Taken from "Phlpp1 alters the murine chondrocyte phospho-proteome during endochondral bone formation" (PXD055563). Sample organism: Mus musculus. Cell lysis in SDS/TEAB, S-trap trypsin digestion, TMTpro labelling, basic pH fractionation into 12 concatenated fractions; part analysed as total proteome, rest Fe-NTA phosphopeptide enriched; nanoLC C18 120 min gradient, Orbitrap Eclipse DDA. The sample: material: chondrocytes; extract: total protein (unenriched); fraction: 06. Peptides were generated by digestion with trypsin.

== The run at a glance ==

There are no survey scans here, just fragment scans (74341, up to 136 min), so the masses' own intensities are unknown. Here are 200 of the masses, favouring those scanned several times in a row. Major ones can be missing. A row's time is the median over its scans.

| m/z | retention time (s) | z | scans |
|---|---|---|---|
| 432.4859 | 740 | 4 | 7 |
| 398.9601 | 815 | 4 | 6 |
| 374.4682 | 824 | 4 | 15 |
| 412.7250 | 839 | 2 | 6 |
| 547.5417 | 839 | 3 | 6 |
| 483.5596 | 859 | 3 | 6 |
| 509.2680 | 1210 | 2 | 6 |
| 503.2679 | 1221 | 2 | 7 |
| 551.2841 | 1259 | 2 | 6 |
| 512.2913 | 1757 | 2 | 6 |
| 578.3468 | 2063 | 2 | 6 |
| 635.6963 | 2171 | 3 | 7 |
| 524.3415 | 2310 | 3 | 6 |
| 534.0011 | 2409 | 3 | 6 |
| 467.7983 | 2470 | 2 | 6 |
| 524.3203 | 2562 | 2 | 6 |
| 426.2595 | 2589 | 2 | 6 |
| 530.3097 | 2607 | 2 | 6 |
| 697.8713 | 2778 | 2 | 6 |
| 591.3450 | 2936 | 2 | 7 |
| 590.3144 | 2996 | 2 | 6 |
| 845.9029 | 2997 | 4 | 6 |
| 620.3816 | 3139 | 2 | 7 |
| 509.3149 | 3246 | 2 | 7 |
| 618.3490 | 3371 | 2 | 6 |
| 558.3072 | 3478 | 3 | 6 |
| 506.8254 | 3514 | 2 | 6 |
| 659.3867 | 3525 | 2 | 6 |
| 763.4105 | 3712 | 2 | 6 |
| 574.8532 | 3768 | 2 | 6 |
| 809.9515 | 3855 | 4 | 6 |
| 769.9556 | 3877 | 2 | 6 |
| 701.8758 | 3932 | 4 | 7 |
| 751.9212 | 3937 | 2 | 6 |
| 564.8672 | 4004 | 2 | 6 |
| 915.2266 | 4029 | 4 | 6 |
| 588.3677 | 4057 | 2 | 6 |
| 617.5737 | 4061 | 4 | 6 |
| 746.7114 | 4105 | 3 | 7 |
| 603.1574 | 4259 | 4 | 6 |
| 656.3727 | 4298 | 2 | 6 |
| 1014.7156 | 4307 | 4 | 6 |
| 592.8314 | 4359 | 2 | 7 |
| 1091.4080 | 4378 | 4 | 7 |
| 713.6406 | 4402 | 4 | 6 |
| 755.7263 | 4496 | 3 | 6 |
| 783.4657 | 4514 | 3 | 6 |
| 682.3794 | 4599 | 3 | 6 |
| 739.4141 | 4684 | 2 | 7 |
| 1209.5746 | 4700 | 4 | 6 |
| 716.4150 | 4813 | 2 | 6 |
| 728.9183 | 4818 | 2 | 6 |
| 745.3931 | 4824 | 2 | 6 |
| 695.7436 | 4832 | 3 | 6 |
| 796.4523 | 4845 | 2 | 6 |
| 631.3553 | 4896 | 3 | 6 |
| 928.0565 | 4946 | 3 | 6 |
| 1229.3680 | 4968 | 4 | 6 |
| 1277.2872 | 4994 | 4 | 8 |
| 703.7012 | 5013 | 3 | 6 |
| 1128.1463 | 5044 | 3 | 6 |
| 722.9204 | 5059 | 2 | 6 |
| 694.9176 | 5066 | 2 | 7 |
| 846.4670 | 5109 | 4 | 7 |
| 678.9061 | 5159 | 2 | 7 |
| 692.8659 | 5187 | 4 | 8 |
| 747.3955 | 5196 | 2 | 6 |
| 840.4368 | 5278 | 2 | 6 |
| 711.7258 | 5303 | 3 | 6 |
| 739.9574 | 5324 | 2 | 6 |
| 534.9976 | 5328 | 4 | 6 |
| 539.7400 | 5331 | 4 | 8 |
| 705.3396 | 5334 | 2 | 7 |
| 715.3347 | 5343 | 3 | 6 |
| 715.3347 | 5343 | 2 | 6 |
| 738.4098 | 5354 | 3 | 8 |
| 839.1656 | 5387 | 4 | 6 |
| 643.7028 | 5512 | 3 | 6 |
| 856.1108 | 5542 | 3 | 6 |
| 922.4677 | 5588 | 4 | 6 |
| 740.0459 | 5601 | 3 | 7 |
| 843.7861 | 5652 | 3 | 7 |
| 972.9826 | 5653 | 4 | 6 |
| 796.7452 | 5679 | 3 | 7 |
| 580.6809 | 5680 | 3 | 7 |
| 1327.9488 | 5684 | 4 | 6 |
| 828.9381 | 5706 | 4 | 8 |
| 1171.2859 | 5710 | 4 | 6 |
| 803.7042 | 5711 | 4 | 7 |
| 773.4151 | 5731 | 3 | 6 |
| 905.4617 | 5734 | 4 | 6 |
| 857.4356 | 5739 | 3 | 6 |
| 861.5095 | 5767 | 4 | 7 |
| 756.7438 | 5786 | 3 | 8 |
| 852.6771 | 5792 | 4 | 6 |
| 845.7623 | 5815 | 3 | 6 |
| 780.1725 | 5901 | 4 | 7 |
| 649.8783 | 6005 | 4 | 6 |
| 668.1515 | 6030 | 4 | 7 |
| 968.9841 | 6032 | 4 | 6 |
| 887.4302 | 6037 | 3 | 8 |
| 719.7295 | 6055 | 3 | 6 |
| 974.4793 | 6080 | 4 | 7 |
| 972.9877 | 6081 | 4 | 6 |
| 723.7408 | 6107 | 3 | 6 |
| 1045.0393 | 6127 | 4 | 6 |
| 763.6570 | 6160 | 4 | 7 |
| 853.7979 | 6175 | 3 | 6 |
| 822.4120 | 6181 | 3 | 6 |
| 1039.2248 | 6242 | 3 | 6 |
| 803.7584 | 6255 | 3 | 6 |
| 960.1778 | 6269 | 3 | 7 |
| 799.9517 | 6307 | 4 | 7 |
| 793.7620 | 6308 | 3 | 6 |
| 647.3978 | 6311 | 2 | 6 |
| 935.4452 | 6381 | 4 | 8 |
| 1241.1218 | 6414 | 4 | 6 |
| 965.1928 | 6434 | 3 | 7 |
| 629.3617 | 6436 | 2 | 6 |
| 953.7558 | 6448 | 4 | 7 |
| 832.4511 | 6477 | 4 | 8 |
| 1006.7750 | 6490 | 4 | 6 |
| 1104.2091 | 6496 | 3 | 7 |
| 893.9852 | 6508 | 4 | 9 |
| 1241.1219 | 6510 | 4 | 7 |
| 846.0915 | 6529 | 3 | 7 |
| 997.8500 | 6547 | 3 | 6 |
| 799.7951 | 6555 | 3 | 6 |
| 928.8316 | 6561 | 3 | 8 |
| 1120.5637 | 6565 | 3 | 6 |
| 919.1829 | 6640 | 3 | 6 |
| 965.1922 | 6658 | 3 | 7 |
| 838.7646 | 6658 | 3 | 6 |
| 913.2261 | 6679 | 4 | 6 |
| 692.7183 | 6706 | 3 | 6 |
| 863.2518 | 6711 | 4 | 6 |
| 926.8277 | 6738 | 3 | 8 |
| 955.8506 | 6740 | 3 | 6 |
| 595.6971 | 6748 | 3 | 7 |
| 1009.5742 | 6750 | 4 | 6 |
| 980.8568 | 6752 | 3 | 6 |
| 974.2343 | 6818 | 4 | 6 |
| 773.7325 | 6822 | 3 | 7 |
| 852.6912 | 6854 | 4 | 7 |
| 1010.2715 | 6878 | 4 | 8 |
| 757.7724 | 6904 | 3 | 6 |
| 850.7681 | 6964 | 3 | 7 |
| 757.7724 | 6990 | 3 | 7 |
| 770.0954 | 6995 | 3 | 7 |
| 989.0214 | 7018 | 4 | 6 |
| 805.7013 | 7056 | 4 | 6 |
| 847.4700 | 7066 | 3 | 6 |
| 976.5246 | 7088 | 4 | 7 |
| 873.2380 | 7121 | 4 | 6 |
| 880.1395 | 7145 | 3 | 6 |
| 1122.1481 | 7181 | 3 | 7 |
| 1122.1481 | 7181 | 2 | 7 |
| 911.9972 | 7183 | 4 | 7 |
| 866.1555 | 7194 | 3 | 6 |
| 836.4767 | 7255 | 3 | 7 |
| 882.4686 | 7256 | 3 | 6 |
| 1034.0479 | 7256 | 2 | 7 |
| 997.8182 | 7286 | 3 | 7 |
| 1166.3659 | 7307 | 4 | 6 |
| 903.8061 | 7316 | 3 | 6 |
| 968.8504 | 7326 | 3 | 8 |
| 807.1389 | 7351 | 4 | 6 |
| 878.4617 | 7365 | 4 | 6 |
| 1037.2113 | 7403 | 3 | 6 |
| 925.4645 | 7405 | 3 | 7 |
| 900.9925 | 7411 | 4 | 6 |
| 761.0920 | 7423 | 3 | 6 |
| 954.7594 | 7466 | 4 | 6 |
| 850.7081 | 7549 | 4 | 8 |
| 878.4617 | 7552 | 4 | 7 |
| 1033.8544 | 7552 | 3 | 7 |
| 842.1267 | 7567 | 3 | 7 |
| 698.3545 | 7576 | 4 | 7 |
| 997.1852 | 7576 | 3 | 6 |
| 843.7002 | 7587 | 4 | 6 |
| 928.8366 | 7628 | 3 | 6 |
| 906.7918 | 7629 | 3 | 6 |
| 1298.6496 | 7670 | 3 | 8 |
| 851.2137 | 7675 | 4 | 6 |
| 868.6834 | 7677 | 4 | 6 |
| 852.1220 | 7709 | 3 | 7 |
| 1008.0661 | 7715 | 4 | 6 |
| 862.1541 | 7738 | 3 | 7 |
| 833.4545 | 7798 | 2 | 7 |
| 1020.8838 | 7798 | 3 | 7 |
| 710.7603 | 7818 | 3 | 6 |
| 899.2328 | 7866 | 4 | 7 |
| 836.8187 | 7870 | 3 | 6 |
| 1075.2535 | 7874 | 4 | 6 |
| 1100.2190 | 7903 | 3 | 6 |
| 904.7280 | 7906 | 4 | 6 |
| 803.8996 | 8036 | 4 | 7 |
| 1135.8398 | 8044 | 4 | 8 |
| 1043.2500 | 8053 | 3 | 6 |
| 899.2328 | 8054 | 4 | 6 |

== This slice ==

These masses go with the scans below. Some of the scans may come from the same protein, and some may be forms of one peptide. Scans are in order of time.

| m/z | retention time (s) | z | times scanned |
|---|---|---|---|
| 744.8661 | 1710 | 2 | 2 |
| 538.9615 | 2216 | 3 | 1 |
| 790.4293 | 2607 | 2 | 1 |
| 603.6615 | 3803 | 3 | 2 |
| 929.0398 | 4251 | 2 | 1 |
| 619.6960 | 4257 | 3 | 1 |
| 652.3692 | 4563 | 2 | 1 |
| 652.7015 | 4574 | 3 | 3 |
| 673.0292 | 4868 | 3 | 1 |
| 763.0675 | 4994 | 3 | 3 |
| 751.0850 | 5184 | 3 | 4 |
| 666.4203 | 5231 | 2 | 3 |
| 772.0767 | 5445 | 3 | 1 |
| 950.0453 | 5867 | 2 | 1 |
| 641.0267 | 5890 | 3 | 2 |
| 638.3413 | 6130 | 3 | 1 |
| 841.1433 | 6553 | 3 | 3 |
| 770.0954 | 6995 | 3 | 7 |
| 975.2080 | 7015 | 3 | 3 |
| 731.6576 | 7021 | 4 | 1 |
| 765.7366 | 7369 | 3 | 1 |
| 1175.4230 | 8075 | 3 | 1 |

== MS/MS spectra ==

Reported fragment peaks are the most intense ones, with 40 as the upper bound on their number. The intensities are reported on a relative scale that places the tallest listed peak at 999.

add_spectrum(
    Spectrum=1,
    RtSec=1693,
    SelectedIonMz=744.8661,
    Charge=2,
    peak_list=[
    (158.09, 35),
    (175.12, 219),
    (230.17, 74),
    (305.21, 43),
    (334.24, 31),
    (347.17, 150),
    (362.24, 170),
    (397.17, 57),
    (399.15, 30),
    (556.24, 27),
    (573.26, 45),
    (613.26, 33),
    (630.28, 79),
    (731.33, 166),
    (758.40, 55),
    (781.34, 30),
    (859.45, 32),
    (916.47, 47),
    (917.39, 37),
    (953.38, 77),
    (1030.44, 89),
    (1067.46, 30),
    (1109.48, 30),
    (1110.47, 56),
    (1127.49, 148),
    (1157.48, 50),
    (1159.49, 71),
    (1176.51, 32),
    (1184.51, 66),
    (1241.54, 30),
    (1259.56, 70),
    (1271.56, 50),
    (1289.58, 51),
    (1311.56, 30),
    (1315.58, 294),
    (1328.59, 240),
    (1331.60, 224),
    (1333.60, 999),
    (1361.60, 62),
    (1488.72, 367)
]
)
Assignments:
y1+ 175.12
y3+ 347.17
y5+ 573.26
y6+ 630.28
y7+ 731.33
y9+ 917.39
y10+ 1030.44
y11+ 1127.49
b1+ 362.24
b5+ 758.40
b6+ 859.45
b7+ 916.47
y1-NH3+ 158.09
y5-NH3+ 556.24
y6-NH3+ 613.26
y11-H2O+ 1109.48
y11-NH3+ 1110.47
a1+ 334.24
parent+ 1488.72
int(PP[+15.9949]GE) 397.17
int(PEGD) 399.15
tag ion 305.21
Likeliest peptide: [+304.2071]-GPP[+15.9949]GETGPEGDR, probability 0.90
From: a variant or close relative of Collagen alpha-1(IX) chain (Col9a1, Q05722)

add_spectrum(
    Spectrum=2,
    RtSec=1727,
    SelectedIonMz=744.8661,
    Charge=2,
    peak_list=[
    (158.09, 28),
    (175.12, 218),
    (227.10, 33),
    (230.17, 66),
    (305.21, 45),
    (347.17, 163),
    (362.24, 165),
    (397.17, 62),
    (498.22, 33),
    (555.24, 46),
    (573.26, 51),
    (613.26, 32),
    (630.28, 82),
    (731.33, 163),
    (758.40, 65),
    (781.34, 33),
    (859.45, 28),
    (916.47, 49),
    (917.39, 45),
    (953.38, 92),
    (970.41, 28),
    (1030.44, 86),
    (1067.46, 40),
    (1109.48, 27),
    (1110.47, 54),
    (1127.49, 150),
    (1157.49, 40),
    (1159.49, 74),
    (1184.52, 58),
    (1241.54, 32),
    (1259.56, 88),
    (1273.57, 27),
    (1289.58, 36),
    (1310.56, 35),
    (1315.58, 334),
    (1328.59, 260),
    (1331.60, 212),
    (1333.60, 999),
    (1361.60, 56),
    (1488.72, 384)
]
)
Same precursor as scan 1. The peaks in common include scan 1's y1+, y3+, y5+, y6+, y7+, y9+, y10+ and y11+.
Assignments:
y1+ 175.12
y3+ 347.17
y5+ 573.26
y6+ 630.28
y7+ 731.33
y9+ 917.39
y10+ 1030.44
y11+ 1127.49
b1+ 362.24
b5+ 758.40
b6+ 859.45
b7+ 916.47
y1-NH3+ 158.09
y6-NH3+ 613.26
y11-H2O+ 1109.48
y11-NH3+ 1110.47
parent+ 1488.72
int(PP[+15.9949]GE) 397.17
int(PP[+15.9949]GET) 498.22
int(PP[+15.9949]GETG) 555.24
tag ion 305.21
Likeliest peptide: [+304.2071]-GPP[+15.9949]GETGPEGDR, probability 0.90
From: a variant or close relative of Collagen alpha-1(IX) chain (Col9a1, Q05722)

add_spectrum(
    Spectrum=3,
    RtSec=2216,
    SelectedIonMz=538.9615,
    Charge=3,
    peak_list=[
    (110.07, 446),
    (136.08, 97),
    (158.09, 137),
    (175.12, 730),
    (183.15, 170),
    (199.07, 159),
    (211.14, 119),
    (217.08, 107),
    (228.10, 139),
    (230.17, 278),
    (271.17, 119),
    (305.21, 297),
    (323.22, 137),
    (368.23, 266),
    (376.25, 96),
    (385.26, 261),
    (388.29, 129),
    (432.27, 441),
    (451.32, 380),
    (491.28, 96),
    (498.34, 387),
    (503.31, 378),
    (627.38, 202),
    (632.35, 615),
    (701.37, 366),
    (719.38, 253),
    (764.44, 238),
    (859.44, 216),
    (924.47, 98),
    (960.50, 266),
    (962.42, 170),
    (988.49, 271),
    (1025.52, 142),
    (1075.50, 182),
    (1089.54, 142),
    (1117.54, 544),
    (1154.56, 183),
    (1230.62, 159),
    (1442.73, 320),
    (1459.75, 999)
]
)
Assignments:
y1+ 175.12
y3+ 385.26
y4+ 498.34
y5+ 627.38
y6+ 764.44
y7+ 924.47
y8+ 1025.52
y9+ 1154.56
b5+ 988.49
b6+ 1117.54
b7+ 1230.62
y1-NH3+ 158.09
y2-NH3+ 271.17
y3-NH3+ 368.23
a5+ 960.50
a6+ 1089.54
imm. H 110.07
tag ion 305.21
Likeliest peptide: [+304.2071]-RETC[+57.0215]HELPIR, probability 0.99
From: Collagen alpha-1(IX) chain (Col9a1, Q05722)

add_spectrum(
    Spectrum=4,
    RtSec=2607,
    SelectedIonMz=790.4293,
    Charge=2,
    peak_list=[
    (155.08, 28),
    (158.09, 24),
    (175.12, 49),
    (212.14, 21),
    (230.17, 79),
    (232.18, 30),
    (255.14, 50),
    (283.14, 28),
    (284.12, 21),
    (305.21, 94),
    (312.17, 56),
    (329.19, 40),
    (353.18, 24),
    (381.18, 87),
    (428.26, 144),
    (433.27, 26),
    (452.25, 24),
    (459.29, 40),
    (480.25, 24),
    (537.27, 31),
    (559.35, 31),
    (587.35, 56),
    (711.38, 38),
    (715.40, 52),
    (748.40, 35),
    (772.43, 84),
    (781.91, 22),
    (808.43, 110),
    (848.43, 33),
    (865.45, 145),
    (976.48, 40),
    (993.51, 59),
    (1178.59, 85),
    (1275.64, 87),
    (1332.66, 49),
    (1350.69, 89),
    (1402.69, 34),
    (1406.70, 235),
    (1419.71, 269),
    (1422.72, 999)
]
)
Assignments:
y1+ 175.12
y3+ 329.19
y4+ 428.26
y7+ 711.38
y8+ 808.43
y9+ 865.45
y10+ 993.51
y12+ 1178.59
b2+ 459.29
b3+ 587.35
b4+ 715.40
b5+ 772.43
y1-NH3+ 158.09
y2-NH3+ 255.14
y3-NH3+ 312.17
y9-NH3+ 848.43
y10-NH3+ 976.48
a3+ 559.35
parent-NH3++ 781.91
int(QGP) 283.14
int(PGE) 284.12
int(PPGE) 381.18
int(PPGEV) 480.25
int(PPGEVG) 537.27
tag ion 305.21
Likeliest peptide: [+304.2071]-PGQQGPPGEVGPR, probability 0.99
From: Collagen alpha-1(IX) chain (Col9a1, Q05722)

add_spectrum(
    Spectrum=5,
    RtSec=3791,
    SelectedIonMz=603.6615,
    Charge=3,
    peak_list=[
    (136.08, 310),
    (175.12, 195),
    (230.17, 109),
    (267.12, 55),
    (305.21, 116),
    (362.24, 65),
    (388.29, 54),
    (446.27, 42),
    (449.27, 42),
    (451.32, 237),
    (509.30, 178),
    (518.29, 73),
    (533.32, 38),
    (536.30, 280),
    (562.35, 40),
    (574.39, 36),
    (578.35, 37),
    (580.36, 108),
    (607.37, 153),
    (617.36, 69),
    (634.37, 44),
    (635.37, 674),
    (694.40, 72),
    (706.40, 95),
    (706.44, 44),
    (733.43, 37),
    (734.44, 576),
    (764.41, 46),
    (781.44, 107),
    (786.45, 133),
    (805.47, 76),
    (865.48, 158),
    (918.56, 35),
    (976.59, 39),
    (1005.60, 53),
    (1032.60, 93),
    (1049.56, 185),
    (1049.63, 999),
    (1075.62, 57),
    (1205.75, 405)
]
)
Assignments:
y1+ 451.32
y2+ 580.36
y3+ 694.40
y4+ 781.44
b1+ 362.24
b2+ 449.27
b3+ 536.30
b4+ 635.37
b5+ 734.44
b6+ 865.48
y2-H2O+ 562.35
y4-NH3+ 764.41
b3-H2O+ 518.29
b4-H2O+ 617.36
a4+ 607.37
a5+ 706.44
imm. Y 136.08
tag ion 305.21
Likeliest peptide: [+304.2071]-GSSVVMYSNEK[+304.2071], probability 0.99
From: Sphingosine-1-phosphate lyase 1 (Sgpl1, Q8R0X7)
Probably co-isolated: [+304.2071]-TTAQVLIR (2+, m/z 603.38): y1+ 175.12, b3+ 578.35, b4+ 706.40, b5+ 805.47, b6+ 918.56

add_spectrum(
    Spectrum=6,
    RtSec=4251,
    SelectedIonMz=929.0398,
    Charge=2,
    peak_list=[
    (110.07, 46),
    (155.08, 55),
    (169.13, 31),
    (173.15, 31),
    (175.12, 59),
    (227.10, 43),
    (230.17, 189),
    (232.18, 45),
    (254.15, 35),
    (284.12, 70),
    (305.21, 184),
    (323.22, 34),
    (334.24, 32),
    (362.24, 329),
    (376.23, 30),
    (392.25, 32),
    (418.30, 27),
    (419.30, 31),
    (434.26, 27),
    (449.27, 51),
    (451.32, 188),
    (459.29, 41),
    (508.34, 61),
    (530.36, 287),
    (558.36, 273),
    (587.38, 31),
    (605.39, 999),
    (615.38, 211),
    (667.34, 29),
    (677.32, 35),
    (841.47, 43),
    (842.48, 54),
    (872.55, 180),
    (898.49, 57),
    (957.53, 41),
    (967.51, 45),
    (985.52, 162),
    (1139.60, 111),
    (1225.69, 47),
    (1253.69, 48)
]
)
Assignments:
y1+ 451.32
y2+ 508.34
y3+ 605.39
y6+ 872.55
b1+ 362.24
b2+ 459.29
b3+ 558.36
b4+ 615.38
b6+ 841.47
b7+ 898.49
b8+ 985.52
b10+ 1139.60
y3-H2O+ 587.38
b8-H2O+ 967.51
a1+ 334.24
a3+ 530.36
a8+ 957.53
int(GP) 155.08
int(PE) 227.10
int(GPE) 284.12
tag ion 305.21
Likeliest peptide: [+304.2071]-GPVGPEGSPGIPGK[+304.2071], probability 0.99
From: Collagen alpha-1(IX) chain (Col9a1, Q05722)

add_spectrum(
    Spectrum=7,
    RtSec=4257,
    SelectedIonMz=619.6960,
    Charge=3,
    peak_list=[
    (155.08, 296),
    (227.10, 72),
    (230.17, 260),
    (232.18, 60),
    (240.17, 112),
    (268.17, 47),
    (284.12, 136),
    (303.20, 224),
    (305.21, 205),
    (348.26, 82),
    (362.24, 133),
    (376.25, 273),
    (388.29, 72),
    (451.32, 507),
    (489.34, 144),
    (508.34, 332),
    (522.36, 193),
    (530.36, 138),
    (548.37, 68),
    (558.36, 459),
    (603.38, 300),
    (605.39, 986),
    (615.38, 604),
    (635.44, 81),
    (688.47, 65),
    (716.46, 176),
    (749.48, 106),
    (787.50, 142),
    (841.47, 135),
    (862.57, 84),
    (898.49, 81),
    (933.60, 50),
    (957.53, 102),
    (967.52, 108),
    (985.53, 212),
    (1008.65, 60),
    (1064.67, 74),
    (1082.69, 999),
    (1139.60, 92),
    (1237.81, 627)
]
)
Same neutral mass as scan 6, in a different charge state and at about the same time. Recurring here: that scan's b4+, b6+, b7+, b8+, b10+, y1+, y2+ and y3+.
Assignments:
y1+ 451.32
y2+ 508.34
y3+ 605.39
y3++ 303.20
b1+ 362.24
b3+ 558.36
b4+ 615.38
b6+ 841.47
b7+ 898.49
b8+ 985.53
b10+ 1139.60
b8-H2O+ 967.52
a3+ 530.36
a8+ 957.53
int(GP) 155.08
int(PE) 227.10
int(PGI) 268.17
int(GPE) 284.12
tag ion 305.21
Likeliest peptide: [+304.2071]-GPVGPEGSPGIPGK[+304.2071], probability 0.99
From: Collagen alpha-1(IX) chain (Col9a1, Q05722)

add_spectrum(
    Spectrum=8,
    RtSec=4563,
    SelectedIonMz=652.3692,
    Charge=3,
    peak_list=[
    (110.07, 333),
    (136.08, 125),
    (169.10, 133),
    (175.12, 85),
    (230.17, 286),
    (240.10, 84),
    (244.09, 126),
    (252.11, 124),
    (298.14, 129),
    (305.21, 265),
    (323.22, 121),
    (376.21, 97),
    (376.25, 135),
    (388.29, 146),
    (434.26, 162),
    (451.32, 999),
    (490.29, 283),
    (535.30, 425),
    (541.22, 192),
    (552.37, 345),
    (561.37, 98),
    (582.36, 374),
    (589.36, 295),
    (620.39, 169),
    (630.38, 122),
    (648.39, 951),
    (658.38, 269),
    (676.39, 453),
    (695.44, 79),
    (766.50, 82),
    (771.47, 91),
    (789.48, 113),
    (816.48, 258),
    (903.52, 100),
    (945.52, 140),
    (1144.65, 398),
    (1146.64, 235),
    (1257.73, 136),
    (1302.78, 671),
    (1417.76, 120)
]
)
Assignments:
y1+ 451.32
y2+ 582.36
y3+ 695.44
b1+ 376.25
b2+ 490.29
b3+ 589.36
b4+ 676.39
b5+ 789.48
b6+ 903.52
b4-H2O+ 658.38
b5-H2O+ 771.47
a3+ 561.37
tag ion 305.21
Likeliest peptide: [+304.2071]-ANVSINNENLMK[+304.2071], probability 0.98
From: DNA-directed RNA polymerase I subunit RPA2 (Polr1b, P70700)
Probably co-isolated: [+304.2071]-ETLPAEQDLTTK[+304.2071] (3+, m/z 652.04): b2+ 535.30, y2+ 552.37, b3+ 648.39, y4+ 766.50, b5+ 816.48, b6+ 945.52

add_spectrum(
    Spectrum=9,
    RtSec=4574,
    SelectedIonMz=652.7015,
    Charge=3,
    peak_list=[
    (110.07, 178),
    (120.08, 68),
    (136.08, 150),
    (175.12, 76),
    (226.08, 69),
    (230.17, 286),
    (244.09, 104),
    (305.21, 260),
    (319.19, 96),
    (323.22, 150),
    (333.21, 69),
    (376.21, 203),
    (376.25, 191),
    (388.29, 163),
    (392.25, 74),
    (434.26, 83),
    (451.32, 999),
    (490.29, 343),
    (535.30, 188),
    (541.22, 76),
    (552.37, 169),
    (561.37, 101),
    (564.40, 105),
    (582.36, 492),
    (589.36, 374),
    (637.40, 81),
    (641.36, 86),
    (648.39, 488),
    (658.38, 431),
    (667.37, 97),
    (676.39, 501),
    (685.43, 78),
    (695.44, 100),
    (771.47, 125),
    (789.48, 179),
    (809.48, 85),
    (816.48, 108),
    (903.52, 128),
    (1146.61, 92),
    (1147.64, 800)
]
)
Assignments:
y1+ 451.32
y2+ 582.36
y3+ 695.44
y4+ 809.48
b1+ 376.25
b2+ 490.29
b3+ 589.36
b4+ 676.39
b5+ 789.48
b6+ 903.52
b8+ 1146.61
b4-H2O+ 658.38
b5-H2O+ 771.47
a3+ 561.37
int(NE-H2O) 226.08
int(NE) 244.09
tag ion 305.21
Likeliest peptide: [+304.2071]-ANVSINNENLMK[+304.2071] selected as M+1, probability 0.99
From: DNA-directed RNA polymerase I subunit RPA2 (Polr1b, P70700)

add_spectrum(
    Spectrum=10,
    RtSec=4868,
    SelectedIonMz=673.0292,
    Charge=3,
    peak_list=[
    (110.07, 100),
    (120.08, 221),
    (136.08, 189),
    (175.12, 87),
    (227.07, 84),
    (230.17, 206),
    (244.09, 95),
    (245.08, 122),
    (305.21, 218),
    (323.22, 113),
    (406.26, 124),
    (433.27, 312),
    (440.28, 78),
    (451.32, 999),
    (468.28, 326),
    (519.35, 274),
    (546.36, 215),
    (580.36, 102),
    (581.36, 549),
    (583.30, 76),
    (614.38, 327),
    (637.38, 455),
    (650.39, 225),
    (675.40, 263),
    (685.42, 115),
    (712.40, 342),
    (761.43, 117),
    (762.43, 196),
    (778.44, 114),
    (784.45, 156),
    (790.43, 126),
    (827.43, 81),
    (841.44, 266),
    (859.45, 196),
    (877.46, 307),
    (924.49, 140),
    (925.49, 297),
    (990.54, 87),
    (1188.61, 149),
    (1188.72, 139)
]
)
Assignments:
y1+ 451.32
y2+ 580.36
y3+ 637.38
y4+ 784.45
b1+ 433.27
b2+ 546.36
b3+ 675.40
b4+ 790.43
b5+ 877.46
b6+ 990.54
b5-H2O+ 859.45
a4+ 762.43
int(EN[+0.9840]-H2O) 227.07
int(NE) 244.09
int(EN[+0.9840]) 245.08
imm. F 120.08
tag ion 305.21
Likeliest peptide: [+304.2071]-QLEN[+0.9840]SLNEFGEK[+304.2071], probability 0.99
From: Threonine--tRNA ligase 1, cytoplasmic (Tars1, Q9D0R2)

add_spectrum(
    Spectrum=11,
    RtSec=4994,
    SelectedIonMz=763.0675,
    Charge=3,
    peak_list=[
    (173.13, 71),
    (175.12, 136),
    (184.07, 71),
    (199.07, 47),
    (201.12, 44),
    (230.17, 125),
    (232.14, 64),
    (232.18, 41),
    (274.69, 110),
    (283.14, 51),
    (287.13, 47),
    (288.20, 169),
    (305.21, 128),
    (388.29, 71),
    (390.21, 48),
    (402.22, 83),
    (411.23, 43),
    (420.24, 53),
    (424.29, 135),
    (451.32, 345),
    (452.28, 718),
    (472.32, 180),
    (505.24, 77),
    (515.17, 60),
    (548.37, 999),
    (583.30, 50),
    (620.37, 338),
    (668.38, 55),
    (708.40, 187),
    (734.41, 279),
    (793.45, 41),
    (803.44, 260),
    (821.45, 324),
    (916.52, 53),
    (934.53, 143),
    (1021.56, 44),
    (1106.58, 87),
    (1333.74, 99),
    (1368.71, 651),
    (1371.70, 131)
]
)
Assignments:
y1+ 451.32
y2+ 548.37
y2++ 274.69
y3+ 708.40
b1+ 452.28
b3+ 620.37
b4+ 734.41
b5+ 821.45
b6+ 934.53
b7+ 1021.56
b5-H2O+ 803.44
b6-H2O+ 916.52
a1+ 424.29
a5+ 793.45
int(SI-CO) 173.13
int(SI) 201.12
int(PAN) 283.14
tag ion 305.21
Likeliest peptide: [+304.2071]-FPANSISN[+0.9840]GGSELC[+57.0215]PK[+304.2071], probability 0.90
From: Collagen alpha-1(IX) chain (Col9a1, Q05722)

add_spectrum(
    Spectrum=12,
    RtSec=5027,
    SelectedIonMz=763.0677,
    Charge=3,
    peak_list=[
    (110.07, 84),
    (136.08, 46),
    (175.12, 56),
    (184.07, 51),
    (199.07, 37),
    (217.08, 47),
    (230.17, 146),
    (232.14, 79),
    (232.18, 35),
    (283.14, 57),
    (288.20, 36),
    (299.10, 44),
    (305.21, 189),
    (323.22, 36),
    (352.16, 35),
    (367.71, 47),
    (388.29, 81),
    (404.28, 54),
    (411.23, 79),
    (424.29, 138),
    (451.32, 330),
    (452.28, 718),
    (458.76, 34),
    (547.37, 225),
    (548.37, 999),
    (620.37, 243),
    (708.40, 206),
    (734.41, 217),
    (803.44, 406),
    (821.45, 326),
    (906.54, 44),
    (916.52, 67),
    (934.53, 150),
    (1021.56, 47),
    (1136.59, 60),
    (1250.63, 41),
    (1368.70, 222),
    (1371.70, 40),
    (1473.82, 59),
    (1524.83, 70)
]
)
Same precursor as scan 11. Recurring here: that scan's b3+, b4+, b5+, b6+, b7+, y1+, y2+ and y3+.
Assignments:
y1+ 451.32
y2+ 548.37
y3+ 708.40
b1+ 452.28
b3+ 620.37
b4+ 734.41
b5+ 821.45
b6+ 934.53
b7+ 1021.56
b8+ 1136.59
b10+ 1250.63
b5-H2O+ 803.44
b6-H2O+ 916.52
a1+ 424.29
a6+ 906.54
int(SE-H2O) 199.07
int(SE) 217.08
int(PAN) 283.14
tag ion 305.21
Likeliest peptide: [+304.2071]-FPANSISN[+0.9840]GGSELC[+57.0215]PK[+304.2071], probability 0.98
From: Collagen alpha-1(IX) chain (Col9a1, Q05722)

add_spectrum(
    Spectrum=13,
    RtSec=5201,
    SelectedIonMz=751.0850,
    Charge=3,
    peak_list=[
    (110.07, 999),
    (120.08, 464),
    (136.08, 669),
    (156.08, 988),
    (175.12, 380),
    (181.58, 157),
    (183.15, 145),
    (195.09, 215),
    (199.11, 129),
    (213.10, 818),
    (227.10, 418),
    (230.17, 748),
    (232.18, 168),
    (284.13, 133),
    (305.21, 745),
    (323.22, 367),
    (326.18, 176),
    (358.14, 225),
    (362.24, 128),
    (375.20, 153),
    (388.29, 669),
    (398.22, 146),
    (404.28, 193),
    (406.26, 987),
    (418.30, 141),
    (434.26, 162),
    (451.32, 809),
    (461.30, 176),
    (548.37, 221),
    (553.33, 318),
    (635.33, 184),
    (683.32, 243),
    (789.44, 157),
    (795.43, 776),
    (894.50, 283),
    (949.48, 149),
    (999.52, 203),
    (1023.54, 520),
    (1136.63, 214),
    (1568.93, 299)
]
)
Assignments:
y1+ 156.08
y2+ 213.10
y3+ 326.18
y6+ 683.32
b1+ 406.26
b2+ 553.33
b4+ 795.43
b5+ 894.50
b6+ 1023.54
b7+ 1136.63
b8+ 1568.93
y2-H2O+ 195.09
int(PE-CO) 199.11
int(PE) 227.10
int(PEM) 358.14
imm. H 110.07
imm. F 120.08
tag ion 305.21
Likeliest peptide: [+304.2071]-TFNQVEIK[+304.2071]PEMIGH, probability 0.99
From: Small ribosomal subunit protein uS19 (Rps15, P62843)

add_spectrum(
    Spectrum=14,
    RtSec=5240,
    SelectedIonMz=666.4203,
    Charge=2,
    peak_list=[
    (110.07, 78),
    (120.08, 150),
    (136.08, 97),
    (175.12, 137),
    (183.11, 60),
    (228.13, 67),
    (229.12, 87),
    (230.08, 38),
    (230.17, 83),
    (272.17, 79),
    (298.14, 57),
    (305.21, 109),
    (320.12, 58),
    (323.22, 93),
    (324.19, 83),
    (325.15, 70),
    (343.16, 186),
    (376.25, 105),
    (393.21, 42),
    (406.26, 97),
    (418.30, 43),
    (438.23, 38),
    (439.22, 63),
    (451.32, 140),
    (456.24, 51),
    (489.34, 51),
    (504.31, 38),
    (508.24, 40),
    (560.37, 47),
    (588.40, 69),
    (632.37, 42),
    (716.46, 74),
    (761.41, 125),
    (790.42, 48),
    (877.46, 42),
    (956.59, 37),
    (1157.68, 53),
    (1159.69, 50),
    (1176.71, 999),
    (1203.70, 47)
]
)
Assignments:
y1+ 175.12
y8+ 956.59
b1+ 376.25
b2+ 489.34
b3+ 588.40
b4+ 716.46
tag ion 305.21
Likeliest peptide: [+304.2071]-ALVQLSLQR, probability 0.90
From: Endoplasmic reticulum metallopeptidase 1 (Ermp1, Q3UVK0)

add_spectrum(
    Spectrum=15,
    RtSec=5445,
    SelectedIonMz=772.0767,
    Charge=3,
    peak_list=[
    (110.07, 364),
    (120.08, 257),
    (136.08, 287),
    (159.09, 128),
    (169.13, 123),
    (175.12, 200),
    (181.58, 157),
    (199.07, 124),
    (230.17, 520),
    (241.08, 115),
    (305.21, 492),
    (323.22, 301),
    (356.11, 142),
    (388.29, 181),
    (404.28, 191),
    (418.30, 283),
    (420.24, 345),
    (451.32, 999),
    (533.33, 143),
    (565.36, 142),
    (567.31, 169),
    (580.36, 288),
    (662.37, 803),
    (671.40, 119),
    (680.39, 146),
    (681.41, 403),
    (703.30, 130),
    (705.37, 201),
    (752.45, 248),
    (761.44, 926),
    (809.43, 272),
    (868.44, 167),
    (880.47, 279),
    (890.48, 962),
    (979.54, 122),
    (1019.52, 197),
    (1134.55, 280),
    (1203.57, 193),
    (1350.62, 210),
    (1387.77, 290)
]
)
Assignments:
y1+ 451.32
y2+ 580.36
y3+ 681.41
y4+ 752.45
b1+ 404.28
b2+ 533.33
b3+ 662.37
b4+ 761.44
b5+ 890.48
b6+ 1019.52
b7+ 1134.55
b9+ 1350.62
b8-H2O+ 1203.57
tag ion 305.21
Likeliest peptide: [+304.2071]-VEEVEEDSEVLATEK[+304.2071], probability 0.99
From: A-kinase anchor protein 12 (Akap12, Q9WTQ5)

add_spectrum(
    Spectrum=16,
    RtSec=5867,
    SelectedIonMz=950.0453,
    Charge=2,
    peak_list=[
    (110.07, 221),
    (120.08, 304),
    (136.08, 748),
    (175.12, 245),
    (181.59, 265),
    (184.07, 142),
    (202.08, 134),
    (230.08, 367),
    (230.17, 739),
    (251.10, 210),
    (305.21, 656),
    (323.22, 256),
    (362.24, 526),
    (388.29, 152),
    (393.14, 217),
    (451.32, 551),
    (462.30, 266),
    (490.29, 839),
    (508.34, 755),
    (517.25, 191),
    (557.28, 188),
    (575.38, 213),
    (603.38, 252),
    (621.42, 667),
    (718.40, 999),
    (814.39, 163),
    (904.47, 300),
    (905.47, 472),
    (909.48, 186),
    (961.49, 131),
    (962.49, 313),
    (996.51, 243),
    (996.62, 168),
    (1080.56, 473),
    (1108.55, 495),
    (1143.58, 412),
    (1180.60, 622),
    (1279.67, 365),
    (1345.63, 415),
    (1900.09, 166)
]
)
Assignments:
y1+ 451.32
y2+ 508.34
y3+ 621.42
b1+ 362.24
b2+ 490.29
b3+ 603.38
b4+ 718.40
b6+ 904.47
b7+ 961.49
b8+ 1108.55
a2+ 462.30
a3+ 575.38
a8+ 1080.56
imm. F 120.08
tag ion 305.21
Likeliest peptide: [+304.2071]-GQIDADGFAVLGK[+304.2071], probability 0.99
From: Collagen alpha-1(IX) chain (Col9a1, Q05722)

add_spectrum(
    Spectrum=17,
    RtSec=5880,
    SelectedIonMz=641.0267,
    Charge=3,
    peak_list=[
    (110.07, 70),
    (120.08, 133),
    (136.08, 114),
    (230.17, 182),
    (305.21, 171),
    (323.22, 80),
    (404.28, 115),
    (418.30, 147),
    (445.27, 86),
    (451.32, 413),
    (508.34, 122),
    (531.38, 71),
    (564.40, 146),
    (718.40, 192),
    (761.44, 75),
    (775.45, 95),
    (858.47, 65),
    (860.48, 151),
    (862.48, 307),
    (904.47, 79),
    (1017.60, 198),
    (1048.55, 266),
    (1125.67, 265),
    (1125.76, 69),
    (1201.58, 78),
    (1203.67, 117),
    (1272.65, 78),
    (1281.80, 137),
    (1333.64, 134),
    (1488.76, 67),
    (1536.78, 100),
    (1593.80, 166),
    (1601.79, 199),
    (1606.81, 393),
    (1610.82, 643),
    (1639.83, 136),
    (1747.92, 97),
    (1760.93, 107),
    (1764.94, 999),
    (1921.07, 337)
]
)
Assignments: none made
Likeliest peptide: no peptide assigned

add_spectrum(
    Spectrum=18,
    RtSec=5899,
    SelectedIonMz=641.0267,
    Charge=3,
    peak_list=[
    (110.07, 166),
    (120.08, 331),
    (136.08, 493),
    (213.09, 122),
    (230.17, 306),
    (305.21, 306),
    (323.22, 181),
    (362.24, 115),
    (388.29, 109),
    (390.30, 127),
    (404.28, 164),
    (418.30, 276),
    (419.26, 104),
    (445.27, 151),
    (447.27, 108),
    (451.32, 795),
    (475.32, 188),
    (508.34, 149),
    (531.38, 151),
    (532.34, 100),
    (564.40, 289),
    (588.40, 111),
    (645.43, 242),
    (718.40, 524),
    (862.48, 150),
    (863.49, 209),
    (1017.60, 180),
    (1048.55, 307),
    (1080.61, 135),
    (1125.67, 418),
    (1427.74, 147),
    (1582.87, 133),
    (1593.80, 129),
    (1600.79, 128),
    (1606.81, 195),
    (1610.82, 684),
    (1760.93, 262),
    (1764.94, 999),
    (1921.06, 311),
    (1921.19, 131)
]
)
Assignments:
y1+ 451.32
y2+ 508.34
b1+ 362.24
b4+ 718.40
parent+ 1921.06
imm. F 120.08
tag ion 305.21
Likeliest peptide: [+304.2071]-GQIDADGFAVLGK[+304.2071] and a sodium ion in place of a proton (+21.982 Da), position not fixed by the fragments, probability 0.40
From: Collagen alpha-1(IX) chain (Col9a1, Q05722), if the peptide is right

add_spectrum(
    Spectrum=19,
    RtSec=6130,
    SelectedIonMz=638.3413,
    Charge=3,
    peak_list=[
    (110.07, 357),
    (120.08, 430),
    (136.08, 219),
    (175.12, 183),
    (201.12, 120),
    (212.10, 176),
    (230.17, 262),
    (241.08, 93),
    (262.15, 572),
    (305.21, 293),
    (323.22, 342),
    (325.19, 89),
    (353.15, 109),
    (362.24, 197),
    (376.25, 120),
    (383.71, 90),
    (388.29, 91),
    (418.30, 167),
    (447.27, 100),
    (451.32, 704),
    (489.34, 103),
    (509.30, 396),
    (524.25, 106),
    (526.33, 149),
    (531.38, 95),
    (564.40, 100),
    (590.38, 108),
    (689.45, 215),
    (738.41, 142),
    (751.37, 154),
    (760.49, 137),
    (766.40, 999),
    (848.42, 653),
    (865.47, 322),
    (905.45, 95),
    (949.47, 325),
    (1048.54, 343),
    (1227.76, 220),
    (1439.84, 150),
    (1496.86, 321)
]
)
Assignments:
y1+ 175.12
y2+ 262.15
y4+ 524.25
y6+ 751.37
y7+ 848.42
y8+ 949.47
y9+ 1048.54
b1+ 362.24
b2+ 509.30
b4+ 766.40
b5+ 865.47
a4+ 738.41
int(VT) 201.12
int(PN) 212.10
int(PNI) 325.19
imm. F 120.08
tag ion 305.21
Likeliest peptide: [+304.2071]-GFQEVVTPNIFN[+0.9840]SR, probability 0.98
From: Threonine--tRNA ligase 1, cytoplasmic (Tars1, Q9D0R2)

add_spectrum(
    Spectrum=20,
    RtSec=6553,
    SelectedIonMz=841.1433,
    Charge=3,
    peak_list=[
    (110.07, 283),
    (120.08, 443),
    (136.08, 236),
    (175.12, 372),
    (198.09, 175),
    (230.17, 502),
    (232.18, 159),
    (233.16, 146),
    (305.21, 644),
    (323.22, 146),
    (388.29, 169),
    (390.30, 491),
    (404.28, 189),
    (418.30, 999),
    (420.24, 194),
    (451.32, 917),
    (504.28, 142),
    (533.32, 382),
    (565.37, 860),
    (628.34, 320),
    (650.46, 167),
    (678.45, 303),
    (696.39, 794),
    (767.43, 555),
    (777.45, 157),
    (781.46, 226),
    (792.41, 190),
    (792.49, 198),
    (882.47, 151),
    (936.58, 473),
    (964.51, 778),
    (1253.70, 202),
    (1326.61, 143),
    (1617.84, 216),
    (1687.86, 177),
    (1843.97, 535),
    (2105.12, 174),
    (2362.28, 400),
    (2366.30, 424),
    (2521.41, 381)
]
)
Assignments: none made
Likeliest peptide: not identified

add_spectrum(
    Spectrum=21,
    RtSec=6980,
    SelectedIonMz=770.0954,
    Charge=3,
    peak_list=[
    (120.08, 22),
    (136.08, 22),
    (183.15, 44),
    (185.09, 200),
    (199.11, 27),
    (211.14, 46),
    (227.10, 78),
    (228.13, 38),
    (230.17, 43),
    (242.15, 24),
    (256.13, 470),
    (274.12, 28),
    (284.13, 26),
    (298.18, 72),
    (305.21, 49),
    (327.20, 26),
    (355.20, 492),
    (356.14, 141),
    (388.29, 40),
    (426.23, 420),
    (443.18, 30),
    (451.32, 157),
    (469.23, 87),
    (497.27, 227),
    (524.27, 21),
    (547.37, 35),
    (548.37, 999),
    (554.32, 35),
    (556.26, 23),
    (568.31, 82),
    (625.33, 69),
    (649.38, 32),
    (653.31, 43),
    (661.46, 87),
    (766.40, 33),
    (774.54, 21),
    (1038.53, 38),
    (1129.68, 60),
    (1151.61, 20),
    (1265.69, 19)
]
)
Assignments:
y1+ 451.32
y2+ 548.37
y3+ 661.46
y4+ 774.54
y7+ 1129.68
b2+ 185.09
b3+ 256.13
b4+ 355.20
b5+ 426.23
b6+ 497.27
b7+ 568.31
b8+ 625.33
a3+ 228.13
a4+ 327.20
int(PL-CO) 183.15
int(EP-CO) 199.11
int(PL) 211.14
int(EP) 227.10
int(AAV) 242.15
int(GEP) 284.13
int(PLS) 298.18
int(PEE) 356.14
int(SPEE) 443.18
int(PEEL) 469.23
int(PLSPE) 524.27
int(PLSPEE) 653.31
tag ion 305.21
Likeliest peptide: [+42.0106]-AAAVAAAGAGEPLSPEELLPK[+304.2071], probability 0.99
From: Mitochondrial import receptor subunit TOM22 homolog (Tomm22, Q9CPQ3)

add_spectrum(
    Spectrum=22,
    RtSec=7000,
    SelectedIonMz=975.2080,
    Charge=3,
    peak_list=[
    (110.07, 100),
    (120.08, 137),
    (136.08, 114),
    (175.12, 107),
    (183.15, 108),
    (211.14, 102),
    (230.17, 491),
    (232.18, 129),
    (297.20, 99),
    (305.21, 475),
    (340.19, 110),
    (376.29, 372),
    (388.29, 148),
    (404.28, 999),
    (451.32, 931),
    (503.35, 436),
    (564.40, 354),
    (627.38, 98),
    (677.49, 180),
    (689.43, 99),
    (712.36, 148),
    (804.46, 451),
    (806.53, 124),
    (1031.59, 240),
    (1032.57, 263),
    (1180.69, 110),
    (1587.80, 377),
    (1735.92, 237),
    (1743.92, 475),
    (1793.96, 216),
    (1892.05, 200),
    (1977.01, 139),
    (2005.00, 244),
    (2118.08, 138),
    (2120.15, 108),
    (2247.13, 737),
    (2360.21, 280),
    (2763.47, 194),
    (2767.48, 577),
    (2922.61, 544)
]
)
Assignments:
y1+ 451.32
y2+ 564.40
y3+ 677.49
y4+ 806.53
y7+ 1180.69
y13+ 1892.05
y15+ 2120.15
b1+ 404.28
b2+ 503.35
b3+ 689.43
b4+ 804.46
b6+ 1032.57
b12+ 1743.92
b14+ 2005.00
b15+ 2118.08
b16+ 2247.13
b17+ 2360.21
a1+ 376.29
a14+ 1977.01
int(PL-CO) 183.15
int(PL) 211.14
int(PLE) 340.19
tag ion 305.21
Likeliest peptide: [+304.2071]-VVWDLDRPLETDC[+57.0215]TLELLK[+304.2071], probability 0.99
From: Threonine--tRNA ligase 1, cytoplasmic (Tars1, Q9D0R2)

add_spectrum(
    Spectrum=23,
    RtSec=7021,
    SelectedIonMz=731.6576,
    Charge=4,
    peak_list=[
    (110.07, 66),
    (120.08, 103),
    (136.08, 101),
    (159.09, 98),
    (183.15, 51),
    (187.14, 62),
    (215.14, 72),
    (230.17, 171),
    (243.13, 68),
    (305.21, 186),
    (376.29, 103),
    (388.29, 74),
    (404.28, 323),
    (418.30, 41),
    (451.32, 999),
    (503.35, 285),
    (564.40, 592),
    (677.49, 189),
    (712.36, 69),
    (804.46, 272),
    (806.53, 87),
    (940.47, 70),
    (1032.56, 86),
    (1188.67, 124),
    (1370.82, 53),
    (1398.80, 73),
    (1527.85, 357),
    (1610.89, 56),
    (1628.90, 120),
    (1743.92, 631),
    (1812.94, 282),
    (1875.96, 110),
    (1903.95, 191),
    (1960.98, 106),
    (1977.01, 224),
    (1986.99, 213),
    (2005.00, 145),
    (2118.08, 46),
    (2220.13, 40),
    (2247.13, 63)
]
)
The same neutral mass as scan 22, at another charge and at about the same time. Recurring here: scan 22's b12+, b14+, b15+, b16+, y1+, y2+, y3+ and y4+.
Assignments:
y1+ 451.32
y2+ 564.40
y3+ 677.49
y4+ 806.53
b1+ 404.28
b2+ 503.35
b4+ 804.46
b6+ 1032.56
b7+ 1188.67
b9+ 1398.80
b10+ 1527.85
b11+ 1628.90
b12+ 1743.92
b13+ 1903.95
b14+ 2005.00
b15+ 2118.08
b16+ 2247.13
b11-H2O+ 1610.89
b14-H2O+ 1986.99
a1+ 376.29
a9+ 1370.82
a13+ 1875.96
a14+ 1977.01
int(TL-CO) 187.14
int(TL) 215.14
int(LE) 243.13
imm. W 159.09
tag ion 305.21
Likeliest peptide: [+304.2071]-VVWDLDRPLETDC[+57.0215]TLELLK[+304.2071], probability 0.99
From: Threonine--tRNA ligase 1, cytoplasmic (Tars1, Q9D0R2)

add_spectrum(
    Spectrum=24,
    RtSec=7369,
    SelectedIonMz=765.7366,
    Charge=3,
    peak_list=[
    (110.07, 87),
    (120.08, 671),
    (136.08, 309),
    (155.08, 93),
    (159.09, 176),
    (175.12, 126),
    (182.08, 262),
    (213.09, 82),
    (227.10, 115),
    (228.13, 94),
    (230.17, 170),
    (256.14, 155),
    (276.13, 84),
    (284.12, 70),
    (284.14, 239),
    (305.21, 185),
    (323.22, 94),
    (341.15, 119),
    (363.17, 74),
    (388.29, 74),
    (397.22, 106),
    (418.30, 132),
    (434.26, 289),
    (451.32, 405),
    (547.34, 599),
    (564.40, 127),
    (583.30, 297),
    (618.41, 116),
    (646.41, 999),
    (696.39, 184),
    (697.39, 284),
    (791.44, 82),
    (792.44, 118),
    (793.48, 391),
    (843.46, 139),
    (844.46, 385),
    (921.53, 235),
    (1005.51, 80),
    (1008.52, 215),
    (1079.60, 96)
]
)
Assignments:
y1+ 182.08
b1+ 434.26
b2+ 547.34
b3+ 646.41
b4+ 793.48
b5+ 921.53
b7+ 1079.60
y3-H2O+ 363.17
a3+ 618.41
int(GP) 155.08
int(PE) 227.10
int(VQ) 228.13
int(PW-CO) 256.14
int(FQ) 276.13
int(GPE) 284.12
int(PW) 284.14
int(PEN) 341.15
int(PWL) 397.22
imm. F 120.08
imm. Y 136.08
imm. W 159.09
tag ion 305.21
Likeliest peptide: [+304.2071]-ELVFQTGPENPWLVQAY, probability 0.90
From: Endoplasmic reticulum metallopeptidase 1 (Ermp1, Q3UVK0)

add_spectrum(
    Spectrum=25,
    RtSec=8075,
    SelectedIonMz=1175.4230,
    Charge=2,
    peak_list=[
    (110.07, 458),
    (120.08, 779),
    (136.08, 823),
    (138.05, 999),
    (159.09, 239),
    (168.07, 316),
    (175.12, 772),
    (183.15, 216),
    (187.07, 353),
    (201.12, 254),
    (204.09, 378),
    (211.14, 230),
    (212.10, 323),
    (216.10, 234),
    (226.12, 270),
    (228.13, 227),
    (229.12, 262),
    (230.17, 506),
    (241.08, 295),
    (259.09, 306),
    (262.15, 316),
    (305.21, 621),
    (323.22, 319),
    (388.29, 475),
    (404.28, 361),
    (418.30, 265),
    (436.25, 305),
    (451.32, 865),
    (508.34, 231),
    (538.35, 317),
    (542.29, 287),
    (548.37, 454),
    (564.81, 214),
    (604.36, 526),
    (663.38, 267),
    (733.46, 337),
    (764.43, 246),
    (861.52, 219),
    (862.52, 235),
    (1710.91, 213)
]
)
Assignments: none made
Likeliest peptide: no reliable match

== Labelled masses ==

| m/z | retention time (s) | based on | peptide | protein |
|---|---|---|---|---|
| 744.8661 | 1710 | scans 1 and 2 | [+304.2071]-GPP[+15.9949]GETGPEGDR | a variant or close relative of Col9a1 |
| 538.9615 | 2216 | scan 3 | [+304.2071]-RETC[+57.0215]HELPIR | Col9a1 |
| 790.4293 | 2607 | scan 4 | [+304.2071]-PGQQGPPGEVGPR | Col9a1 |
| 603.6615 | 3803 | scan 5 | [+304.2071]-GSSVVMYSNEK[+304.2071] | Sgpl1 |
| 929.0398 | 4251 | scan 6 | [+304.2071]-GPVGPEGSPGIPGK[+304.2071] | Col9a1 |
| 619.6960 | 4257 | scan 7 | [+304.2071]-GPVGPEGSPGIPGK[+304.2071] | Col9a1 |
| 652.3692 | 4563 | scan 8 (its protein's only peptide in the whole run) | [+304.2071]-ANVSINNENLMK[+304.2071] | Polr1b (rests on one peptide) |
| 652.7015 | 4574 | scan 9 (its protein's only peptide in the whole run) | [+304.2071]-ANVSINNENLMK[+304.2071] selected as M+1 | Polr1b (rests on one peptide) |
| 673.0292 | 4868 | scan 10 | [+304.2071]-QLEN[+0.9840]SLNEFGEK[+304.2071] | Tars1 |
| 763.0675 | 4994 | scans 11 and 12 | [+304.2071]-FPANSISN[+0.9840]GGSELC[+57.0215]PK[+304.2071] | Col9a1 |
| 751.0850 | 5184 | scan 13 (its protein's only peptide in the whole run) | [+304.2071]-TFNQVEIK[+304.2071]PEMIGH | Rps15 (rests on one peptide) |
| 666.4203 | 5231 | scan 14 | [+304.2071]-ALVQLSLQR | Ermp1 |
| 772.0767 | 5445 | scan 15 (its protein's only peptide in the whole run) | [+304.2071]-VEEVEEDSEVLATEK[+304.2071] | Akap12 (rests on one peptide) |
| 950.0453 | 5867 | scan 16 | [+304.2071]-GQIDADGFAVLGK[+304.2071] | Col9a1 |
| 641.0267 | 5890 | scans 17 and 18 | [+304.2071]-GQIDADGFAVLGK[+304.2071] plus a sodium ion in place of a proton (+21.982 Da), site not determined (only a guess) | Col9a1, if the peptide is right |
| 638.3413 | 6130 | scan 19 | [+304.2071]-GFQEVVTPNIFN[+0.9840]SR | Tars1 |
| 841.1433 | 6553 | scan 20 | unknown | - |
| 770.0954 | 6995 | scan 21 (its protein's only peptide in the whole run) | [+42.0106]-AAAVAAAGAGEPLSPEELLPK[+304.2071] | Tomm22 (rests on one peptide) |
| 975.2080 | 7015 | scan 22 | [+304.2071]-VVWDLDRPLETDC[+57.0215]TLELLK[+304.2071] | Tars1 |
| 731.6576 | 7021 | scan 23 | [+304.2071]-VVWDLDRPLETDC[+57.0215]TLELLK[+304.2071] | Tars1 |
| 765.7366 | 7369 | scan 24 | [+304.2071]-ELVFQTGPENPWLVQAY | Ermp1 |
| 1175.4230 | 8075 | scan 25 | unknown | - |

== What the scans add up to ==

- Scans 1, 2, 3, 4, 6, 7, 11, 12 and 16: 6 peptides of Collagen alpha-1(IX) chain (Col9a1, Q05722) or of its close relatives. Scan 18 may belong here too.
- Scans 10, 19, 22 and 23: 3 peptides of Threonine--tRNA ligase 1, cytoplasmic (Tars1, Q9D0R2). These scans cover residues 124-142, 367-380 and 517-528 of its 722 residues.
- Scans 14 and 24: 2 peptides of Endoplasmic reticulum metallopeptidase 1 (Ermp1, Q3UVK0). These scans cover residues 80-88 and 280-296 of its 898 residues.